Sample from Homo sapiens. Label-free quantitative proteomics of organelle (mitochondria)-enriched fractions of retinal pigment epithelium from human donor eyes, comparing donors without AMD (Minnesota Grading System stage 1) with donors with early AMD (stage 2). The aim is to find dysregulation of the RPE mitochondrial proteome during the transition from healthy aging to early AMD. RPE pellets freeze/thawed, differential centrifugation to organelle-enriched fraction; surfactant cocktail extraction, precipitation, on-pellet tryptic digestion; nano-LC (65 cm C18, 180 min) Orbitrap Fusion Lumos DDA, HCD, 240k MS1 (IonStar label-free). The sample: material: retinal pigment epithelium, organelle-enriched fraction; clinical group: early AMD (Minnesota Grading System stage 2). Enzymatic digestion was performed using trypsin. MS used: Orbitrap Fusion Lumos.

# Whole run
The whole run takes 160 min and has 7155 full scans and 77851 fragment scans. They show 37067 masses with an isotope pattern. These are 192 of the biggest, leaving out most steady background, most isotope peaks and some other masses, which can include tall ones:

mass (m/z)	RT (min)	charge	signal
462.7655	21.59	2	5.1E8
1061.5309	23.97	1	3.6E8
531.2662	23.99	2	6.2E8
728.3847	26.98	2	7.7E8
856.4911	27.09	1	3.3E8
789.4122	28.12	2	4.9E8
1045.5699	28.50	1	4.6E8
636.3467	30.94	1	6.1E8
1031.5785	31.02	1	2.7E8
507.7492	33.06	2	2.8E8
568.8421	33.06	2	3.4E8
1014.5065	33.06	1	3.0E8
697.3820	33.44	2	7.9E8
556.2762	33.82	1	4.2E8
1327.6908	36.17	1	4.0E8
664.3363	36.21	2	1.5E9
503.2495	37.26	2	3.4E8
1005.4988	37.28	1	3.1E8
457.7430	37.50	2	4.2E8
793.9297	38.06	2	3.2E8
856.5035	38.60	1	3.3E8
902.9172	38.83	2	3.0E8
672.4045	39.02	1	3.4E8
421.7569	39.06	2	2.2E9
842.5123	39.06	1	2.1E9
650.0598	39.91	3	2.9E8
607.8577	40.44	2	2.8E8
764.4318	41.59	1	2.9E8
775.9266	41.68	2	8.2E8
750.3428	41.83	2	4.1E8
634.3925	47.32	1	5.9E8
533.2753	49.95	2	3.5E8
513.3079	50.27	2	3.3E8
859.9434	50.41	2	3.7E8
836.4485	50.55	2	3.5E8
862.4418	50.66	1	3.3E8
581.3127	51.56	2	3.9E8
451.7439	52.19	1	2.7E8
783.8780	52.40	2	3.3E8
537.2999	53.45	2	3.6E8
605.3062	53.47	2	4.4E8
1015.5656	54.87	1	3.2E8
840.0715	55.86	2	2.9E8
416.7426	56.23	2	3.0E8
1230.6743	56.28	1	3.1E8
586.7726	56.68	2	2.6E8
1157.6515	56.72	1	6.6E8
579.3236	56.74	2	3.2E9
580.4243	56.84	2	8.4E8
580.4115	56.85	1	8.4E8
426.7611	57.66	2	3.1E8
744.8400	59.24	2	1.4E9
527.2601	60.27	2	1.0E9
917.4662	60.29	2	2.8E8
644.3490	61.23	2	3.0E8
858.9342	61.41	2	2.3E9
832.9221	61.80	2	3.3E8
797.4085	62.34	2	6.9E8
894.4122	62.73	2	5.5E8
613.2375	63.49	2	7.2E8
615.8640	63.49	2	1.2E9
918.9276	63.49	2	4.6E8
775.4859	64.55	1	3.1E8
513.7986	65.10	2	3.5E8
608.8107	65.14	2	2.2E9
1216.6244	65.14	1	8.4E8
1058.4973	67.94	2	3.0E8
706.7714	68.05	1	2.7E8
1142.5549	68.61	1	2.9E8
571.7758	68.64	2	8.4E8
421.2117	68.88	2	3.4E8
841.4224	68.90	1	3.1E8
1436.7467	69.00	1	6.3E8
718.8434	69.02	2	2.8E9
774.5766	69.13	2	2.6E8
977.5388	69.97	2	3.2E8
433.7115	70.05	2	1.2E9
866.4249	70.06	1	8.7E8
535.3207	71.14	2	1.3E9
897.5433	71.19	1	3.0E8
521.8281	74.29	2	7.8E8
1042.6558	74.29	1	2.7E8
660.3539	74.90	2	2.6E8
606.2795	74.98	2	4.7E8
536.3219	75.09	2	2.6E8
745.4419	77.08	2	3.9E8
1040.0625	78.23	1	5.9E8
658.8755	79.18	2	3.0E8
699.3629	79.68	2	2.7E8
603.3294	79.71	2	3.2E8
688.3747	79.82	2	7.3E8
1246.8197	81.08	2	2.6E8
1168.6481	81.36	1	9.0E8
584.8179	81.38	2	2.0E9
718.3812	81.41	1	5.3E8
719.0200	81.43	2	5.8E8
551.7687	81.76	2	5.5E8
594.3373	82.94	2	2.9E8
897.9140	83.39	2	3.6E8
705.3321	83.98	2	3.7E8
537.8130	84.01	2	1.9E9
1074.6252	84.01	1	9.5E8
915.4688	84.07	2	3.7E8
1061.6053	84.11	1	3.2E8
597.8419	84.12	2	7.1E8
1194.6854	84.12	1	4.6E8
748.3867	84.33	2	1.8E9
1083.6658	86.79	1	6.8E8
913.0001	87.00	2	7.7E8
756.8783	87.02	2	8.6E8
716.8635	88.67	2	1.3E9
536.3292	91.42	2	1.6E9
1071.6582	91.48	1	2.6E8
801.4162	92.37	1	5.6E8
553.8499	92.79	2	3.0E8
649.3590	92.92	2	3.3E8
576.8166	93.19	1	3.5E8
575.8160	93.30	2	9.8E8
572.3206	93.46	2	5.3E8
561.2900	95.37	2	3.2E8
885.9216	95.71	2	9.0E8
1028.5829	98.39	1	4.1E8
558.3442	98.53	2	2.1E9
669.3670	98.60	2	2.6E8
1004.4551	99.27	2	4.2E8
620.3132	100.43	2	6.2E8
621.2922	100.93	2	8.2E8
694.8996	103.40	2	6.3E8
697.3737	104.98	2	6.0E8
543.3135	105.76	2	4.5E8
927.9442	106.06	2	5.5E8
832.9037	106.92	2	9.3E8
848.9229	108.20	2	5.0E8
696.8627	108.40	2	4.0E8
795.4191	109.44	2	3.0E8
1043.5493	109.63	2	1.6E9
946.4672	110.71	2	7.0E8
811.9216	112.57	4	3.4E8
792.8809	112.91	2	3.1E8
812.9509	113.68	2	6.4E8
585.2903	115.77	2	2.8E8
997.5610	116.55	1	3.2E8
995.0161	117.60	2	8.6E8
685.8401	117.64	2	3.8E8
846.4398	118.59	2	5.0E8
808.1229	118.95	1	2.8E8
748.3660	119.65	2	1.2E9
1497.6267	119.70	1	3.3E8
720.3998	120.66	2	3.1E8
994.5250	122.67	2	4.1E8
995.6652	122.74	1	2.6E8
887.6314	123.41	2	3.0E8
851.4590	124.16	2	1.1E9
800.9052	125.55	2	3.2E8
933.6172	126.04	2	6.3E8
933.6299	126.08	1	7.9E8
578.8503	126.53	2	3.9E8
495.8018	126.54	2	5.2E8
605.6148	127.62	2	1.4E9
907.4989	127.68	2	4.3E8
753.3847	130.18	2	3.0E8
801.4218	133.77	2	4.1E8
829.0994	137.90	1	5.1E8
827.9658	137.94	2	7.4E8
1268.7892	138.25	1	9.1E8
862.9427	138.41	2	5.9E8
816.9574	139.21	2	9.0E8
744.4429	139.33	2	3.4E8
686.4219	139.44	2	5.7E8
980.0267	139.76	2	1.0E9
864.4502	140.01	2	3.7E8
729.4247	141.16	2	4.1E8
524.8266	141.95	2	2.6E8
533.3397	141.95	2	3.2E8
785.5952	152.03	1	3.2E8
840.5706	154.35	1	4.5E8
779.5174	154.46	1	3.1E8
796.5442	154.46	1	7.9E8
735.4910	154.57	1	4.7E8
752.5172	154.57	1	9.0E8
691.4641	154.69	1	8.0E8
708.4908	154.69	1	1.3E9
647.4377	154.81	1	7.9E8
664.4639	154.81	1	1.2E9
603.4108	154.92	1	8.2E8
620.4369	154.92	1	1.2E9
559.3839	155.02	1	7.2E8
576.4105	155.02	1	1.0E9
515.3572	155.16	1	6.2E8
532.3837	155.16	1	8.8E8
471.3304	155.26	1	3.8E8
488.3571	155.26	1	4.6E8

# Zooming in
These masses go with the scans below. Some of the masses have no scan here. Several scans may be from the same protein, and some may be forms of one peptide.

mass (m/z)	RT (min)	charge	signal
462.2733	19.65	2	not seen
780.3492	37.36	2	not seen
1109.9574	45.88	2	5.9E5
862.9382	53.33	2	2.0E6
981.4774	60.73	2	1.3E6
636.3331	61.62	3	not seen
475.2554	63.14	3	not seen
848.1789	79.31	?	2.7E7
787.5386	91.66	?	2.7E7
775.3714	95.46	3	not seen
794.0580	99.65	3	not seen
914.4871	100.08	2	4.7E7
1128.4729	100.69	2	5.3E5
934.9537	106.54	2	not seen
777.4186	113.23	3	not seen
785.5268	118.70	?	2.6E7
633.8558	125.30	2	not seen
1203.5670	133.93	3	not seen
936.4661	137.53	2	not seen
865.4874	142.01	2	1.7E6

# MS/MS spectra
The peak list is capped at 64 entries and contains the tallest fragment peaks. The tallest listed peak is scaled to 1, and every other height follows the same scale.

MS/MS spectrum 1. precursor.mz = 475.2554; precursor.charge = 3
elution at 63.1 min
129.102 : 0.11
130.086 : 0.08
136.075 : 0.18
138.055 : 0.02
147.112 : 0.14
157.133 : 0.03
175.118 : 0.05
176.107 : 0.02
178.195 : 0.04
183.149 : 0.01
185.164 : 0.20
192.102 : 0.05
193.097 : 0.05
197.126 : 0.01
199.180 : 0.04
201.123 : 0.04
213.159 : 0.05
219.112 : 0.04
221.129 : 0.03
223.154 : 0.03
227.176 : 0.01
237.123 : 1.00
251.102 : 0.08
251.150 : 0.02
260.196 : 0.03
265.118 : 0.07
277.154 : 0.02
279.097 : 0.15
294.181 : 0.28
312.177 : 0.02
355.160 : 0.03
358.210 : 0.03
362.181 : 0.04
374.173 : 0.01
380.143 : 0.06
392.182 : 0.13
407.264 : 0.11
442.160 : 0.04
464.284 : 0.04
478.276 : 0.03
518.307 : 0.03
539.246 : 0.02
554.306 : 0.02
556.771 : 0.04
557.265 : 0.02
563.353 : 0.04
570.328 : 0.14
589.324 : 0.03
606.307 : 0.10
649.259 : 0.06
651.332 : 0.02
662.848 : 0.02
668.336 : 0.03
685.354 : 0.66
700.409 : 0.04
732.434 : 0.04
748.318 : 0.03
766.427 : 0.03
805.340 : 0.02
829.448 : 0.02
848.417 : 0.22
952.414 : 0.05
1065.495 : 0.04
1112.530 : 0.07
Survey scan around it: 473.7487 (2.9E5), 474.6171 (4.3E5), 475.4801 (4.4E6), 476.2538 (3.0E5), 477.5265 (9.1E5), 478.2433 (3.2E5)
Interpretation: VLVD(-18.01)GEEHVGFLK (medium); VLVDGE(-18.01)EHVGFLK (very low)
Labelled peaks, taking the likeliest candidate: [(185.16, "a2+"), (147.11, "y1+"), (129.10, "y1-H2O+"), (407.26, "y3+"), (606.31, "y11++"), (130.09, "y1-NH3+"), (1112.53, "y10+"), (213.16, "b2+"), (556.77, "y10++"), (563.35, "y5+"), (700.41, "y6+"), (464.28, "y4+"), (260.20, "y2+"), (829.45, "y7+"), (662.85, "y12++")]

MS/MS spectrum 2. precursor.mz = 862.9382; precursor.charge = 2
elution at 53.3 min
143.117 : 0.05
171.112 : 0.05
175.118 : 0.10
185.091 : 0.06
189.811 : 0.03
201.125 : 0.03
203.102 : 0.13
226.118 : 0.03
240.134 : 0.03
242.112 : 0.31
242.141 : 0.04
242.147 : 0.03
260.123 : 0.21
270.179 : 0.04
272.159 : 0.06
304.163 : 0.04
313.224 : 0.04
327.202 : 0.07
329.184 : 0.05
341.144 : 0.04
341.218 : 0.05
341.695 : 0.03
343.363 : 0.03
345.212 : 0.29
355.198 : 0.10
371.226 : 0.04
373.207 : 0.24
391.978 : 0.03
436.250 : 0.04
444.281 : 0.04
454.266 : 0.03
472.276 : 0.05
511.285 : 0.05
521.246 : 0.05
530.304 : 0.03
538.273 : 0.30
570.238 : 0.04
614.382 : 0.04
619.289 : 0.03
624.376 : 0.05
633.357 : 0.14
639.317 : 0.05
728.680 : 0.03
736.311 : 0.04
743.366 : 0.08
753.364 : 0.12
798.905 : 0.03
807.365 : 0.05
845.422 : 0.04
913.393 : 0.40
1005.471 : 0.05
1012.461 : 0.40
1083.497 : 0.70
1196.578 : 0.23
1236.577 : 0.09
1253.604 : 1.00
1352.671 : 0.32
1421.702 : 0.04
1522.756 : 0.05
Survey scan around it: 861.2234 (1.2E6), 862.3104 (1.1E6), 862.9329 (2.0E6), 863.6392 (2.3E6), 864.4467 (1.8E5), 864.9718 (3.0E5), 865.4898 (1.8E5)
Interpretation: TTGLVGLAVC(+57.02)NTPHER (high)
Labelled peaks: [(1253.60, "y11+"), (1083.50, "y9+"), (1012.46, "y8+"), (913.39, "y7+"), (1352.67, "y12+"), (242.11, "b3-H2O+"), (538.27, "y4+"), (345.21, "a4+"), (373.21, "b4+"), (1196.58, "y10+"), (260.12, "b3+"), (203.10, "b2+"), (753.36, "y6+"), (175.12, "y1+"), (355.20, "b4-H2O+"), (1236.58, "y11-NH3+"), (327.20, "int. GLVG"), (272.16, "int. TGL"), (185.09, "b2-H2O+"), (639.32, "y5+"), (143.12, "int. GL-CO"), (521.25, "y4-NH3+"), (472.28, "b5+"), (511.29, "b6-H2O+"), (171.11, "int. GL"), (624.38, "b7-H2O+"), (341.22, "int. VGLA"), (304.16, "y2+"), (444.28, "a5+"), (371.23, "int. TGLV"), (1421.70, "b14+"), (270.18, "int. GLV"), (454.27, "b5-H2O+")]

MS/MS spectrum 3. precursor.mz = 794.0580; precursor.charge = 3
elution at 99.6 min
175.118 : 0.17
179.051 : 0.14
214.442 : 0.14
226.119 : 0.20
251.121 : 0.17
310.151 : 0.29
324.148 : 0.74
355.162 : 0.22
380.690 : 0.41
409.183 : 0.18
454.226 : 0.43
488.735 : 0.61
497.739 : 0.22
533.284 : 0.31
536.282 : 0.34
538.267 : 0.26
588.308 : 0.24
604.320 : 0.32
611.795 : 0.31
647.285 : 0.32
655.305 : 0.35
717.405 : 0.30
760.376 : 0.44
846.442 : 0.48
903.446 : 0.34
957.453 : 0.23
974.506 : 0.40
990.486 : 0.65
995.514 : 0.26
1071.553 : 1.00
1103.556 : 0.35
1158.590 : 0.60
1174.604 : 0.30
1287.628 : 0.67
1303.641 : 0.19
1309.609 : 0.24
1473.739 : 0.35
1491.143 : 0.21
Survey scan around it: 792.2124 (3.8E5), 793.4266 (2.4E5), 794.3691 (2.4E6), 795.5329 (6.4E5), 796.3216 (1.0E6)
Interpretation: HGVDTHLFSVESPQELAAWTR (high)
Labelled peaks: [(1071.55, "y9+"), (324.15, "b6++"), (1287.63, "y11+"), (488.74, "b9-H2O++"), (1158.59, "y10+"), (846.44, "y7+"), (760.38, "b7+"), (454.23, "b8++"), (380.69, "b7++"), (974.51, "y8+"), (655.31, "b12++"), (1473.74, "y13+"), (536.28, "y9++"), (647.29, "b6+"), (604.32, "y5+"), (533.28, "y4+"), (611.80, "b11++"), (717.41, "y6+"), (538.27, "b10-H2O++"), (1309.61, "b12+"), (355.16, "int. PQE"), (497.74, "b9++"), (226.12, "int. PQ"), (409.18, "b4+"), (175.12, "y1+")]

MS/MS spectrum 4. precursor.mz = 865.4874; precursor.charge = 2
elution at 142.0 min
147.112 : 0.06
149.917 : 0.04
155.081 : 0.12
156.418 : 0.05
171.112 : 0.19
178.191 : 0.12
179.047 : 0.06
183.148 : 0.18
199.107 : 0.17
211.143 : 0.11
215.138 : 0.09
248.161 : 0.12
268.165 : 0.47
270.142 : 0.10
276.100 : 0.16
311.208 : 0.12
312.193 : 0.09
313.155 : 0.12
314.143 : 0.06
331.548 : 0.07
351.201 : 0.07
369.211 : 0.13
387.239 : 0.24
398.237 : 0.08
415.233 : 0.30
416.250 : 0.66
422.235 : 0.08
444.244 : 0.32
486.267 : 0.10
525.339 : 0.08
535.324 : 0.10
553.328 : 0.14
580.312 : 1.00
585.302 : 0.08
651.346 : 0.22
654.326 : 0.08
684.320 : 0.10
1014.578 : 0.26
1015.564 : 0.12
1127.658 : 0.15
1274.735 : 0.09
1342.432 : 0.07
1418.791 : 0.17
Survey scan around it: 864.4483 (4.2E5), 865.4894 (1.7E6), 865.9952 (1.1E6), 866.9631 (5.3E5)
Interpretation: TPIGSFLGS(+27.99)LSLLPATK (low); TPIGSFLGSLS(+27.99)LLPATK (low)
Labelled peaks, taking the likeliest candidate: [(416.25, "y4+"), (268.17, "int. PIG"), (1014.58, "y10+"), (171.11, "a2+"), (1418.79, "y14+"), (199.11, "b2+"), (1127.66, "y11+"), (369.21, "b4+"), (248.16, "y2+"), (312.19, "b3+"), (1274.74, "y12+"), (585.30, "b6-H2O+"), (398.24, "y4-H2O+"), (351.20, "b4-H2O+"), (147.11, "y1+")]

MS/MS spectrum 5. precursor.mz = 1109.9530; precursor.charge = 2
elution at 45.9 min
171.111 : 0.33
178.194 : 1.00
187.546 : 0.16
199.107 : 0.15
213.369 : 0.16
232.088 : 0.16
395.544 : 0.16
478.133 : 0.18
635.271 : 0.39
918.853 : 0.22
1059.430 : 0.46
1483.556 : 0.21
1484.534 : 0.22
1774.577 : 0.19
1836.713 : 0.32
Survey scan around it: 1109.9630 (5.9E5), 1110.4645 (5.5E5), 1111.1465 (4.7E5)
Interpretation: TPPSPGQAVEC(+57.02)C(+57.02)QGDWC(+57.02)NR (fairly high)
Labelled peaks: [(1059.43, "y18++"), (635.27, "y4+"), (171.11, "a2+"), (1836.71, "y15+"), (918.85, "y15++"), (1483.56, "y11+"), (199.11, "b2+")]

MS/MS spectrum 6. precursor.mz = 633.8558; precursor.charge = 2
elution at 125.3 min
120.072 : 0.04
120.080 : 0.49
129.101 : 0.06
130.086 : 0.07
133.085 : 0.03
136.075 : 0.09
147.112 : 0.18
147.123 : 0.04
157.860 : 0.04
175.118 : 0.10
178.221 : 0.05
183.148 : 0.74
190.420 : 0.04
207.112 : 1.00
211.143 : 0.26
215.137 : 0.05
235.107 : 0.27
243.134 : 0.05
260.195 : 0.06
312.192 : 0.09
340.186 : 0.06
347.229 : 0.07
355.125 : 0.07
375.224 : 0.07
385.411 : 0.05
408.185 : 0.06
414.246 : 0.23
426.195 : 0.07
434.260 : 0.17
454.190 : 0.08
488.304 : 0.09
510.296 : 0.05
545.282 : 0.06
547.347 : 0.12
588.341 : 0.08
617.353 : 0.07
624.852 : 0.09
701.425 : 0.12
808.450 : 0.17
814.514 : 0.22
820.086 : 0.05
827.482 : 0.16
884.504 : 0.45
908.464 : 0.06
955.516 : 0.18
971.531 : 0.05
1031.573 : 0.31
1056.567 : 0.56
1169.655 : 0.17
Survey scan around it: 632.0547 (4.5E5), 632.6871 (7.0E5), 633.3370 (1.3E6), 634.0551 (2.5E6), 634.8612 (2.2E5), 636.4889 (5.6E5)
Interpretation: PLTFNFISSLK (high)
Labelled peaks: [(183.15, "a2+"), (1056.57, "y9+"), (120.08, "imm(F)"), (211.14, "b2+"), (955.52, "y8+"), (147.11, "y1+"), (434.26, "y4+"), (808.45, "y7+"), (1169.66, "y10+"), (547.35, "y5+"), (624.85, "parent-H2O++"), (312.19, "b3+"), (130.09, "y1-NH3+"), (347.23, "y3+"), (129.10, "y1-H2O+"), (260.20, "y2+"), (215.14, "int. LT")]

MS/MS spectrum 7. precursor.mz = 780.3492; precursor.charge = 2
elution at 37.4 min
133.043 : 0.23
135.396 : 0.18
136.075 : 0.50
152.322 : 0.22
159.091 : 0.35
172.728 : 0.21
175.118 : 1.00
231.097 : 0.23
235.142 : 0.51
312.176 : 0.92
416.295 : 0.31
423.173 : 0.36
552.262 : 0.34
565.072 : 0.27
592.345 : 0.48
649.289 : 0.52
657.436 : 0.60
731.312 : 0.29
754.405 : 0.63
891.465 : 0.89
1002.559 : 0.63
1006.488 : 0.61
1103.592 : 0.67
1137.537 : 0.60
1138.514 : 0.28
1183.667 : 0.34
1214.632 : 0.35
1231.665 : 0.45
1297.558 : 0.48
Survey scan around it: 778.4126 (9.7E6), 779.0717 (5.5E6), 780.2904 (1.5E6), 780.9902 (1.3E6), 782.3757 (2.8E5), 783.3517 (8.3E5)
Interpretation: VYC(+57.02)MDHTYTTIR (high)
Labelled peaks: [(175.12, "y1+"), (891.47, "y7+"), (754.41, "y6+"), (1006.49, "y8+"), (1137.54, "y9+"), (649.29, "y10++"), (235.14, "a2+"), (136.08, "imm(Y)"), (1297.56, "y10+"), (423.17, "b3+"), (133.04, "imm(C(cam))")]
Apparently also in the isolation window: ETVQTTEDQILKR, 2+, precursor 780.91. Ions: b2+ 231.10, y3+ 416.30, y5+ 657.44, y8+ 1002.56, y10+ 1231.67

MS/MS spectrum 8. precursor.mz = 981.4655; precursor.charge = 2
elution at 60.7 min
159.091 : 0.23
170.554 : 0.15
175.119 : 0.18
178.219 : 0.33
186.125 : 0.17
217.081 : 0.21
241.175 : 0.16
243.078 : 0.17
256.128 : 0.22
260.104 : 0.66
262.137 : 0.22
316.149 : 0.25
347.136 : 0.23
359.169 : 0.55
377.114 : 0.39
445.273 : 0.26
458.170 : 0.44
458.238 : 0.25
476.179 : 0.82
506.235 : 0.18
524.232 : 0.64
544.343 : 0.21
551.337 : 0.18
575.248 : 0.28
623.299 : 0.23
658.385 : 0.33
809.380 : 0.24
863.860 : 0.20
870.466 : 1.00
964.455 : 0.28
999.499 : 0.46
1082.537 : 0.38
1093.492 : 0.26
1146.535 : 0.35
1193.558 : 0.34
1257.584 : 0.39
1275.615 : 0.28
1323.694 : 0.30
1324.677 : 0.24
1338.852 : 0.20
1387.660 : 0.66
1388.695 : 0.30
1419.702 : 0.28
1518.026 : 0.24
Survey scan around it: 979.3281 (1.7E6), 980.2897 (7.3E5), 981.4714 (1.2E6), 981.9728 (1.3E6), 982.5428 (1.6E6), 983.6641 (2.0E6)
Interpretation: VC(+57.02)SEVLQM(+15.99)EPDNVNALK (high)
Labelled peaks: [(870.47, "y8+"), (476.18, "b4+"), (260.10, "b2+"), (1387.66, "y12+"), (999.50, "y9+"), (458.17, "b4-H2O+"), (1257.58, "y11-NH3+"), (377.11, "int. C(+57.02)SE"), (1082.54, "y10-CH4SO+"), (1146.54, "y10+"), (658.39, "y6+"), (575.25, "b5+"), (445.27, "y4+"), (316.15, "int. SEV"), (347.14, "b3+"), (544.34, "y5+")]

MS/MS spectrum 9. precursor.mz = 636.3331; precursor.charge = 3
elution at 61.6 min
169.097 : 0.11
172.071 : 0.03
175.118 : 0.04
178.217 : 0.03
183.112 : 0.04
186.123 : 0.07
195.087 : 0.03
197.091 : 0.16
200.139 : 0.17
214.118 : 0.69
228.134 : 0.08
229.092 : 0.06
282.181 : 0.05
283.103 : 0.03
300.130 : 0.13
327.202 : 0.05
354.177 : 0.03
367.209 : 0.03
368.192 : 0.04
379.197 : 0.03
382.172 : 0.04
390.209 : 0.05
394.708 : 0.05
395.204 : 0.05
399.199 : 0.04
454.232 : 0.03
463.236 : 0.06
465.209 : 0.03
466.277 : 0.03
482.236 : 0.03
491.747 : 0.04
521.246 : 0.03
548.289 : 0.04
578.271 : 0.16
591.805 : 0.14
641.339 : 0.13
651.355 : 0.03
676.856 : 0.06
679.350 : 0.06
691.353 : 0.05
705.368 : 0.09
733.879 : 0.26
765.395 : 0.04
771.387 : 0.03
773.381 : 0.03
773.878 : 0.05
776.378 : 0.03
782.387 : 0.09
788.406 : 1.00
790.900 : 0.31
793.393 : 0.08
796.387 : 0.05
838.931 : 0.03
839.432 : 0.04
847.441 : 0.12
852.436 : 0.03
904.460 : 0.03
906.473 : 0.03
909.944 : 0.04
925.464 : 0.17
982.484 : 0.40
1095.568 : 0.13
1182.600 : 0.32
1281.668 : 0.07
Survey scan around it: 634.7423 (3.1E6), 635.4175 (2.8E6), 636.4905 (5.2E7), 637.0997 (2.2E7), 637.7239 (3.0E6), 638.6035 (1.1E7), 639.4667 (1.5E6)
Interpretation: VNINGGAVSLGHPIGMSGAR (high)
Labelled peaks: [(788.41, "y8+"), (214.12, "b2+"), (982.48, "y10+"), (1182.60, "y12+"), (790.90, "y17++"), (733.88, "y16++"), (925.46, "y9+"), (200.14, "int. NI-CO"), (197.09, "b2-NH3+"), (578.27, "y6+"), (591.81, "y12++"), (641.34, "y13++"), (300.13, "int. NGGA"), (1095.57, "y11+"), (847.44, "y18++"), (782.39, "y17-NH3++"), (705.37, "y15++"), (228.13, "int. NI"), (1281.67, "y13+"), (186.12, "a2+"), (229.09, "int. NGG"), (463.24, "y9++"), (676.86, "y14++"), (327.20, "b3+"), (691.35, "y7+"), (395.20, "int. SLGH"), (390.21, "y4+"), (394.71, "y8++"), (399.20, "int. NING"), (548.29, "y11++"), (491.75, "y10++"), (839.43, "y18-NH3++ isotope"), (175.12, "y1+"), (195.09, "int. GH"), (838.93, "y18-NH3++"), (771.39, "y8-NH3+"), (454.23, "y9-H2O++"), (904.46, "y19++"), (172.07, "int. NG"), (521.25, "y5+")]

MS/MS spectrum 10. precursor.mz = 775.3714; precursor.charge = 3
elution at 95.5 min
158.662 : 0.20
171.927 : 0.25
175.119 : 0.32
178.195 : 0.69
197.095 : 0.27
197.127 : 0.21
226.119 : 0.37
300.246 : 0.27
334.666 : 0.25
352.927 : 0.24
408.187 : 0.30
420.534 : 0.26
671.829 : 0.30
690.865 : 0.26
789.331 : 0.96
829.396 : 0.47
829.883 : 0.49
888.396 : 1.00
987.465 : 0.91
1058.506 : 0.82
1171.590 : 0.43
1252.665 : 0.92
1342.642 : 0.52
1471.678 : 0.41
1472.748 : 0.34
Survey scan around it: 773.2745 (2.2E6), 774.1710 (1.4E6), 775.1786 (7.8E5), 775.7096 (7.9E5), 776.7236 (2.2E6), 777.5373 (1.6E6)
Interpretation: GAEGPAALWEGNLAVVSEHC(+57.02)TR (fairly high)
Labelled peaks: [(888.40, "y7+"), (789.33, "y6+"), (987.47, "y8+"), (1058.51, "y9+"), (1342.64, "y12+"), (829.40, "y14++"), (1171.59, "y10+"), (1471.68, "y13+"), (226.12, "int. GPA"), (175.12, "y1+"), (671.83, "y12++")]

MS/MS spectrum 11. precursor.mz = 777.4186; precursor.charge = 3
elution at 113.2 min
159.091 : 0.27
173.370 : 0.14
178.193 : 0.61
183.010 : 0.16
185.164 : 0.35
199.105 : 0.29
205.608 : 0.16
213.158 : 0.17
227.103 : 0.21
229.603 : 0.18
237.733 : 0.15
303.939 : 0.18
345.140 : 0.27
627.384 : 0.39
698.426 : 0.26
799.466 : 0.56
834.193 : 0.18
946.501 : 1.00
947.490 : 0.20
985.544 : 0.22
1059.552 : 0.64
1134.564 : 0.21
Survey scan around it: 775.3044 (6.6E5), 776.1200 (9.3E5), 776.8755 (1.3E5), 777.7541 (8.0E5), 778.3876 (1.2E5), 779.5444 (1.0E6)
Interpretation: VLPEPPRAEDQLWTAPELLR (fairly high)
Labelled peaks: [(946.50, "y16++"), (1059.55, "y18++"), (799.47, "y7+"), (627.38, "y5+"), (185.16, "a2+"), (199.11, "int. PE-CO"), (159.09, "imm(W)"), (698.43, "y6+"), (985.54, "y8+"), (227.10, "int. PE"), (213.16, "b2+")]

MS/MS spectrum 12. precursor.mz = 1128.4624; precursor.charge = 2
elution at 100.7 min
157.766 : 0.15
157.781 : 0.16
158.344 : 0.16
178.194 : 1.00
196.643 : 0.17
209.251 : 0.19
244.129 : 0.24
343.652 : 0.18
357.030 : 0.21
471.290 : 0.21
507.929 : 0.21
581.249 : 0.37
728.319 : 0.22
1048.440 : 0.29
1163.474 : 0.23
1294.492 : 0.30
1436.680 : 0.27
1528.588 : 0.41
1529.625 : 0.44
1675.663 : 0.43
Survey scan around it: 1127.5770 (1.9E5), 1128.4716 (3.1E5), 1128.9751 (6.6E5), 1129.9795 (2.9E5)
Interpretation: (-17.03)-QPDKEFSFMDEEEEDEIR (fairly high)
Labelled peaks: [(1675.66, "y13+"), (1528.59, "y12+"), (581.25, "b5+"), (1294.49, "y10+"), (1048.44, "y8+"), (1163.47, "y9+"), (728.32, "b6+")]

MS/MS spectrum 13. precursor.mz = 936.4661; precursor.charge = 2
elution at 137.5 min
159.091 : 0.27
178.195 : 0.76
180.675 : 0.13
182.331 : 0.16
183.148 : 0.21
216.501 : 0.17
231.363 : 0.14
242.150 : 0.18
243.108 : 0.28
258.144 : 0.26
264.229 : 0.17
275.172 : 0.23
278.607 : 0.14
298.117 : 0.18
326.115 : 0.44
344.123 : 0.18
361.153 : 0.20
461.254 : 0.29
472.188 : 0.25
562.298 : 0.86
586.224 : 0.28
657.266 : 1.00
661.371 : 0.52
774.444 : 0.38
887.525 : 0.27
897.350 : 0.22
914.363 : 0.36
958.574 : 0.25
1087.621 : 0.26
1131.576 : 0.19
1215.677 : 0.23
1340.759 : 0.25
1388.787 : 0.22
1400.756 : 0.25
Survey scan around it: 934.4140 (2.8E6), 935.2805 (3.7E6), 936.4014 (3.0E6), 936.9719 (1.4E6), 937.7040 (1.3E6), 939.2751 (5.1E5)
Interpretation: C(+57.02)SLQ(-17.03)NAQEALIVTWQK (low)
Labelled peaks: [(657.27, "b6+"), (562.30, "y4+"), (661.37, "y5+"), (774.44, "y6+"), (914.36, "b8+"), (461.25, "y3+"), (586.22, "b5+"), (159.09, "imm(W)"), (887.53, "y7+"), (258.14, "y2-NH3+"), (1087.62, "y9+"), (472.19, "b4+"), (1400.76, "y12+"), (958.57, "y8+"), (275.17, "y2+"), (1215.68, "y10+"), (897.35, "b8-NH3+"), (361.15, "b3+")]

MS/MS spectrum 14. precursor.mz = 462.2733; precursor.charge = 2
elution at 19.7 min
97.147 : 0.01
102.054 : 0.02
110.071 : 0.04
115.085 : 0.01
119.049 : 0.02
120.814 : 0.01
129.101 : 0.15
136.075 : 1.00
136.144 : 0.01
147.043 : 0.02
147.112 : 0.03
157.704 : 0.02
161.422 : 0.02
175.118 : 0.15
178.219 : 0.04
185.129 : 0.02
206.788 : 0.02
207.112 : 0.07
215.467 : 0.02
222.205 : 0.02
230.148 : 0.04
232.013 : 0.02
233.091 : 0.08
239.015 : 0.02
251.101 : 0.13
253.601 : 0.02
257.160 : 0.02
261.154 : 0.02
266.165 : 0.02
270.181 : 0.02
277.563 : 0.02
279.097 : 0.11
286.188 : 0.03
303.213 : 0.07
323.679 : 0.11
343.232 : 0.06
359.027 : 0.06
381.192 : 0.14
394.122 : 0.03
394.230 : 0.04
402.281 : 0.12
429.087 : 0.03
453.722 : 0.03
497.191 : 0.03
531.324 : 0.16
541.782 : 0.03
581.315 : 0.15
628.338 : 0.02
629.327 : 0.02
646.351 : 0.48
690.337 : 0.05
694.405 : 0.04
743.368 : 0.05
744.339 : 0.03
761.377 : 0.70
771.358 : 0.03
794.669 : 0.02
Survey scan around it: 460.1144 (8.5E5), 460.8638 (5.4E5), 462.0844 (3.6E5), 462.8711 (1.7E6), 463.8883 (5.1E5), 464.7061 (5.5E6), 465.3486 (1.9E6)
Interpretation: TKIPAHTR (fairly high)
Labelled peaks: [(581.32, "y5+"), (175.12, "y1+"), (343.23, "b3+"), (110.07, "imm(H)"), (230.15, "b2+"), (694.41, "y6+")]
Apparently also in the isolation window: YDDEVKR, 2+, precursor 462.72. Ions: b2+ 279.10, y2+ 303.21, b3+ 394.12, y3+ 402.28, y4+ 531.32, y5+ 646.35, y6+ 761.38

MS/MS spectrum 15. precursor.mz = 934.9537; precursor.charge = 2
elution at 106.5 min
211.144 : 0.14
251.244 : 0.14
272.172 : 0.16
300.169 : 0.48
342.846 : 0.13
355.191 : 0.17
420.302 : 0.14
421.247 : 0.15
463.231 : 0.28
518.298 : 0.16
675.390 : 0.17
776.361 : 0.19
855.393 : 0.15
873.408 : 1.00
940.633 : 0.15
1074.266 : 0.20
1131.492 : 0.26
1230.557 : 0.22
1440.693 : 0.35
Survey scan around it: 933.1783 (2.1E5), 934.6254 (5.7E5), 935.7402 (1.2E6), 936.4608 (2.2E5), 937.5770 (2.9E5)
Interpretation: LWEPLVEEPPADQW(+31.99)K (very low)
Labelled peaks: [(873.41, "y7+"), (300.17, "b2+"), (1440.69, "y12+"), (1131.49, "y9+"), (1230.56, "y10+"), (776.36, "y6+"), (272.17, "a2+"), (855.39, "y7-H2O+"), (211.14, "int. PL")]

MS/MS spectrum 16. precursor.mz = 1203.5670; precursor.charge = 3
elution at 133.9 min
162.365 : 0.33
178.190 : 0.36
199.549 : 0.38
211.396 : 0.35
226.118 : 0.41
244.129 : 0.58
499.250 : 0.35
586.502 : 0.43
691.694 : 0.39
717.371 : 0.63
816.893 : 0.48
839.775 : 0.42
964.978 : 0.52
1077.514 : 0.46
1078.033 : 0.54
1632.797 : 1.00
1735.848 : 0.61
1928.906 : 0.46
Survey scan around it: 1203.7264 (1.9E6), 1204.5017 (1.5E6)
Interpretation: SVGVGDDPVGESLENPQPQAPLGMMTGLDHYIER (low)
Labelled peaks: [(1632.80, "y14+"), (717.37, "y5+"), (244.13, "b3+"), (964.98, "y17++"), (816.89, "y14++"), (1928.91, "y17+"), (1077.51, "y19++"), (226.12, "b3-H2O+")]

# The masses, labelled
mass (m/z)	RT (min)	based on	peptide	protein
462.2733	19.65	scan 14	TKIPAHTR	MLST8
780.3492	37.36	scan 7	VYC(+57.02)MDHTYTTIR	RAPGEF4
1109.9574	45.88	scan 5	TPPSPGQAVEC(+57.02)C(+57.02)QGDWC(+57.02)NR	ACVR1
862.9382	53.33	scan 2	TTGLVGLAVC(+57.02)NTPHER	NDUFA5
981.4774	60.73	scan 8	VC(+57.02)SEVLQM(+15.99)EPDNVNALK	DNAJC3
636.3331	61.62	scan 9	VNINGGAVSLGHPIGMSGAR	ACAT1
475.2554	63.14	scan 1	VLVD(-18.01)GEEHVGFLK (site uncertain)	EMC7
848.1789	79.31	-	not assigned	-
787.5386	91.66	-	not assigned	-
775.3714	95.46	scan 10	GAEGPAALWEGNLAVVSEHC(+57.02)TR	GUCY2D
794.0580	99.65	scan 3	HGVDTHLFSVESPQELAAWTR	SNTA1
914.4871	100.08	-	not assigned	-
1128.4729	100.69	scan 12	(-17.03)-QPDKEFSFMDEEEEDEIR	CDC42EP4
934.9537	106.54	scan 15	LWEPLVEEPPADQW(+31.99)K (only a guess)	NDUFA5, if the peptide is right
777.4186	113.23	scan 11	VLPEPPRAEDQLWTAPELLR	GUCY2D
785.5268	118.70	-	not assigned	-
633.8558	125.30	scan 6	PLTFNFISSLK	PLD5
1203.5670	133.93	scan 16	SVGVGDDPVGESLENPQPQAPLGMMTGLDHYIER (uncertain)	KANK1, if the peptide is right
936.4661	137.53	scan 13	C(+57.02)SLQ(-17.03)NAQEALIVTWQK (uncertain)	CD200, if the peptide is right
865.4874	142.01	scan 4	TPIGSFLGS(+27.99)LSLLPATK (site uncertain)	ACAT1

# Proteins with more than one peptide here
- Scans 4 and 9: 2 peptides of Acetyl-CoA acetyltransferase, mitochondrial (ACAT1, P24752). These scans cover residues 50-66 and 374-393 of its 427 residues.
- Scans 10 and 11: 2 peptides of Retinal guanylyl cyclase 1 (GUCY2D, Q02846). These scans cover residues 603-624 and 696-715 of its 1103 residues.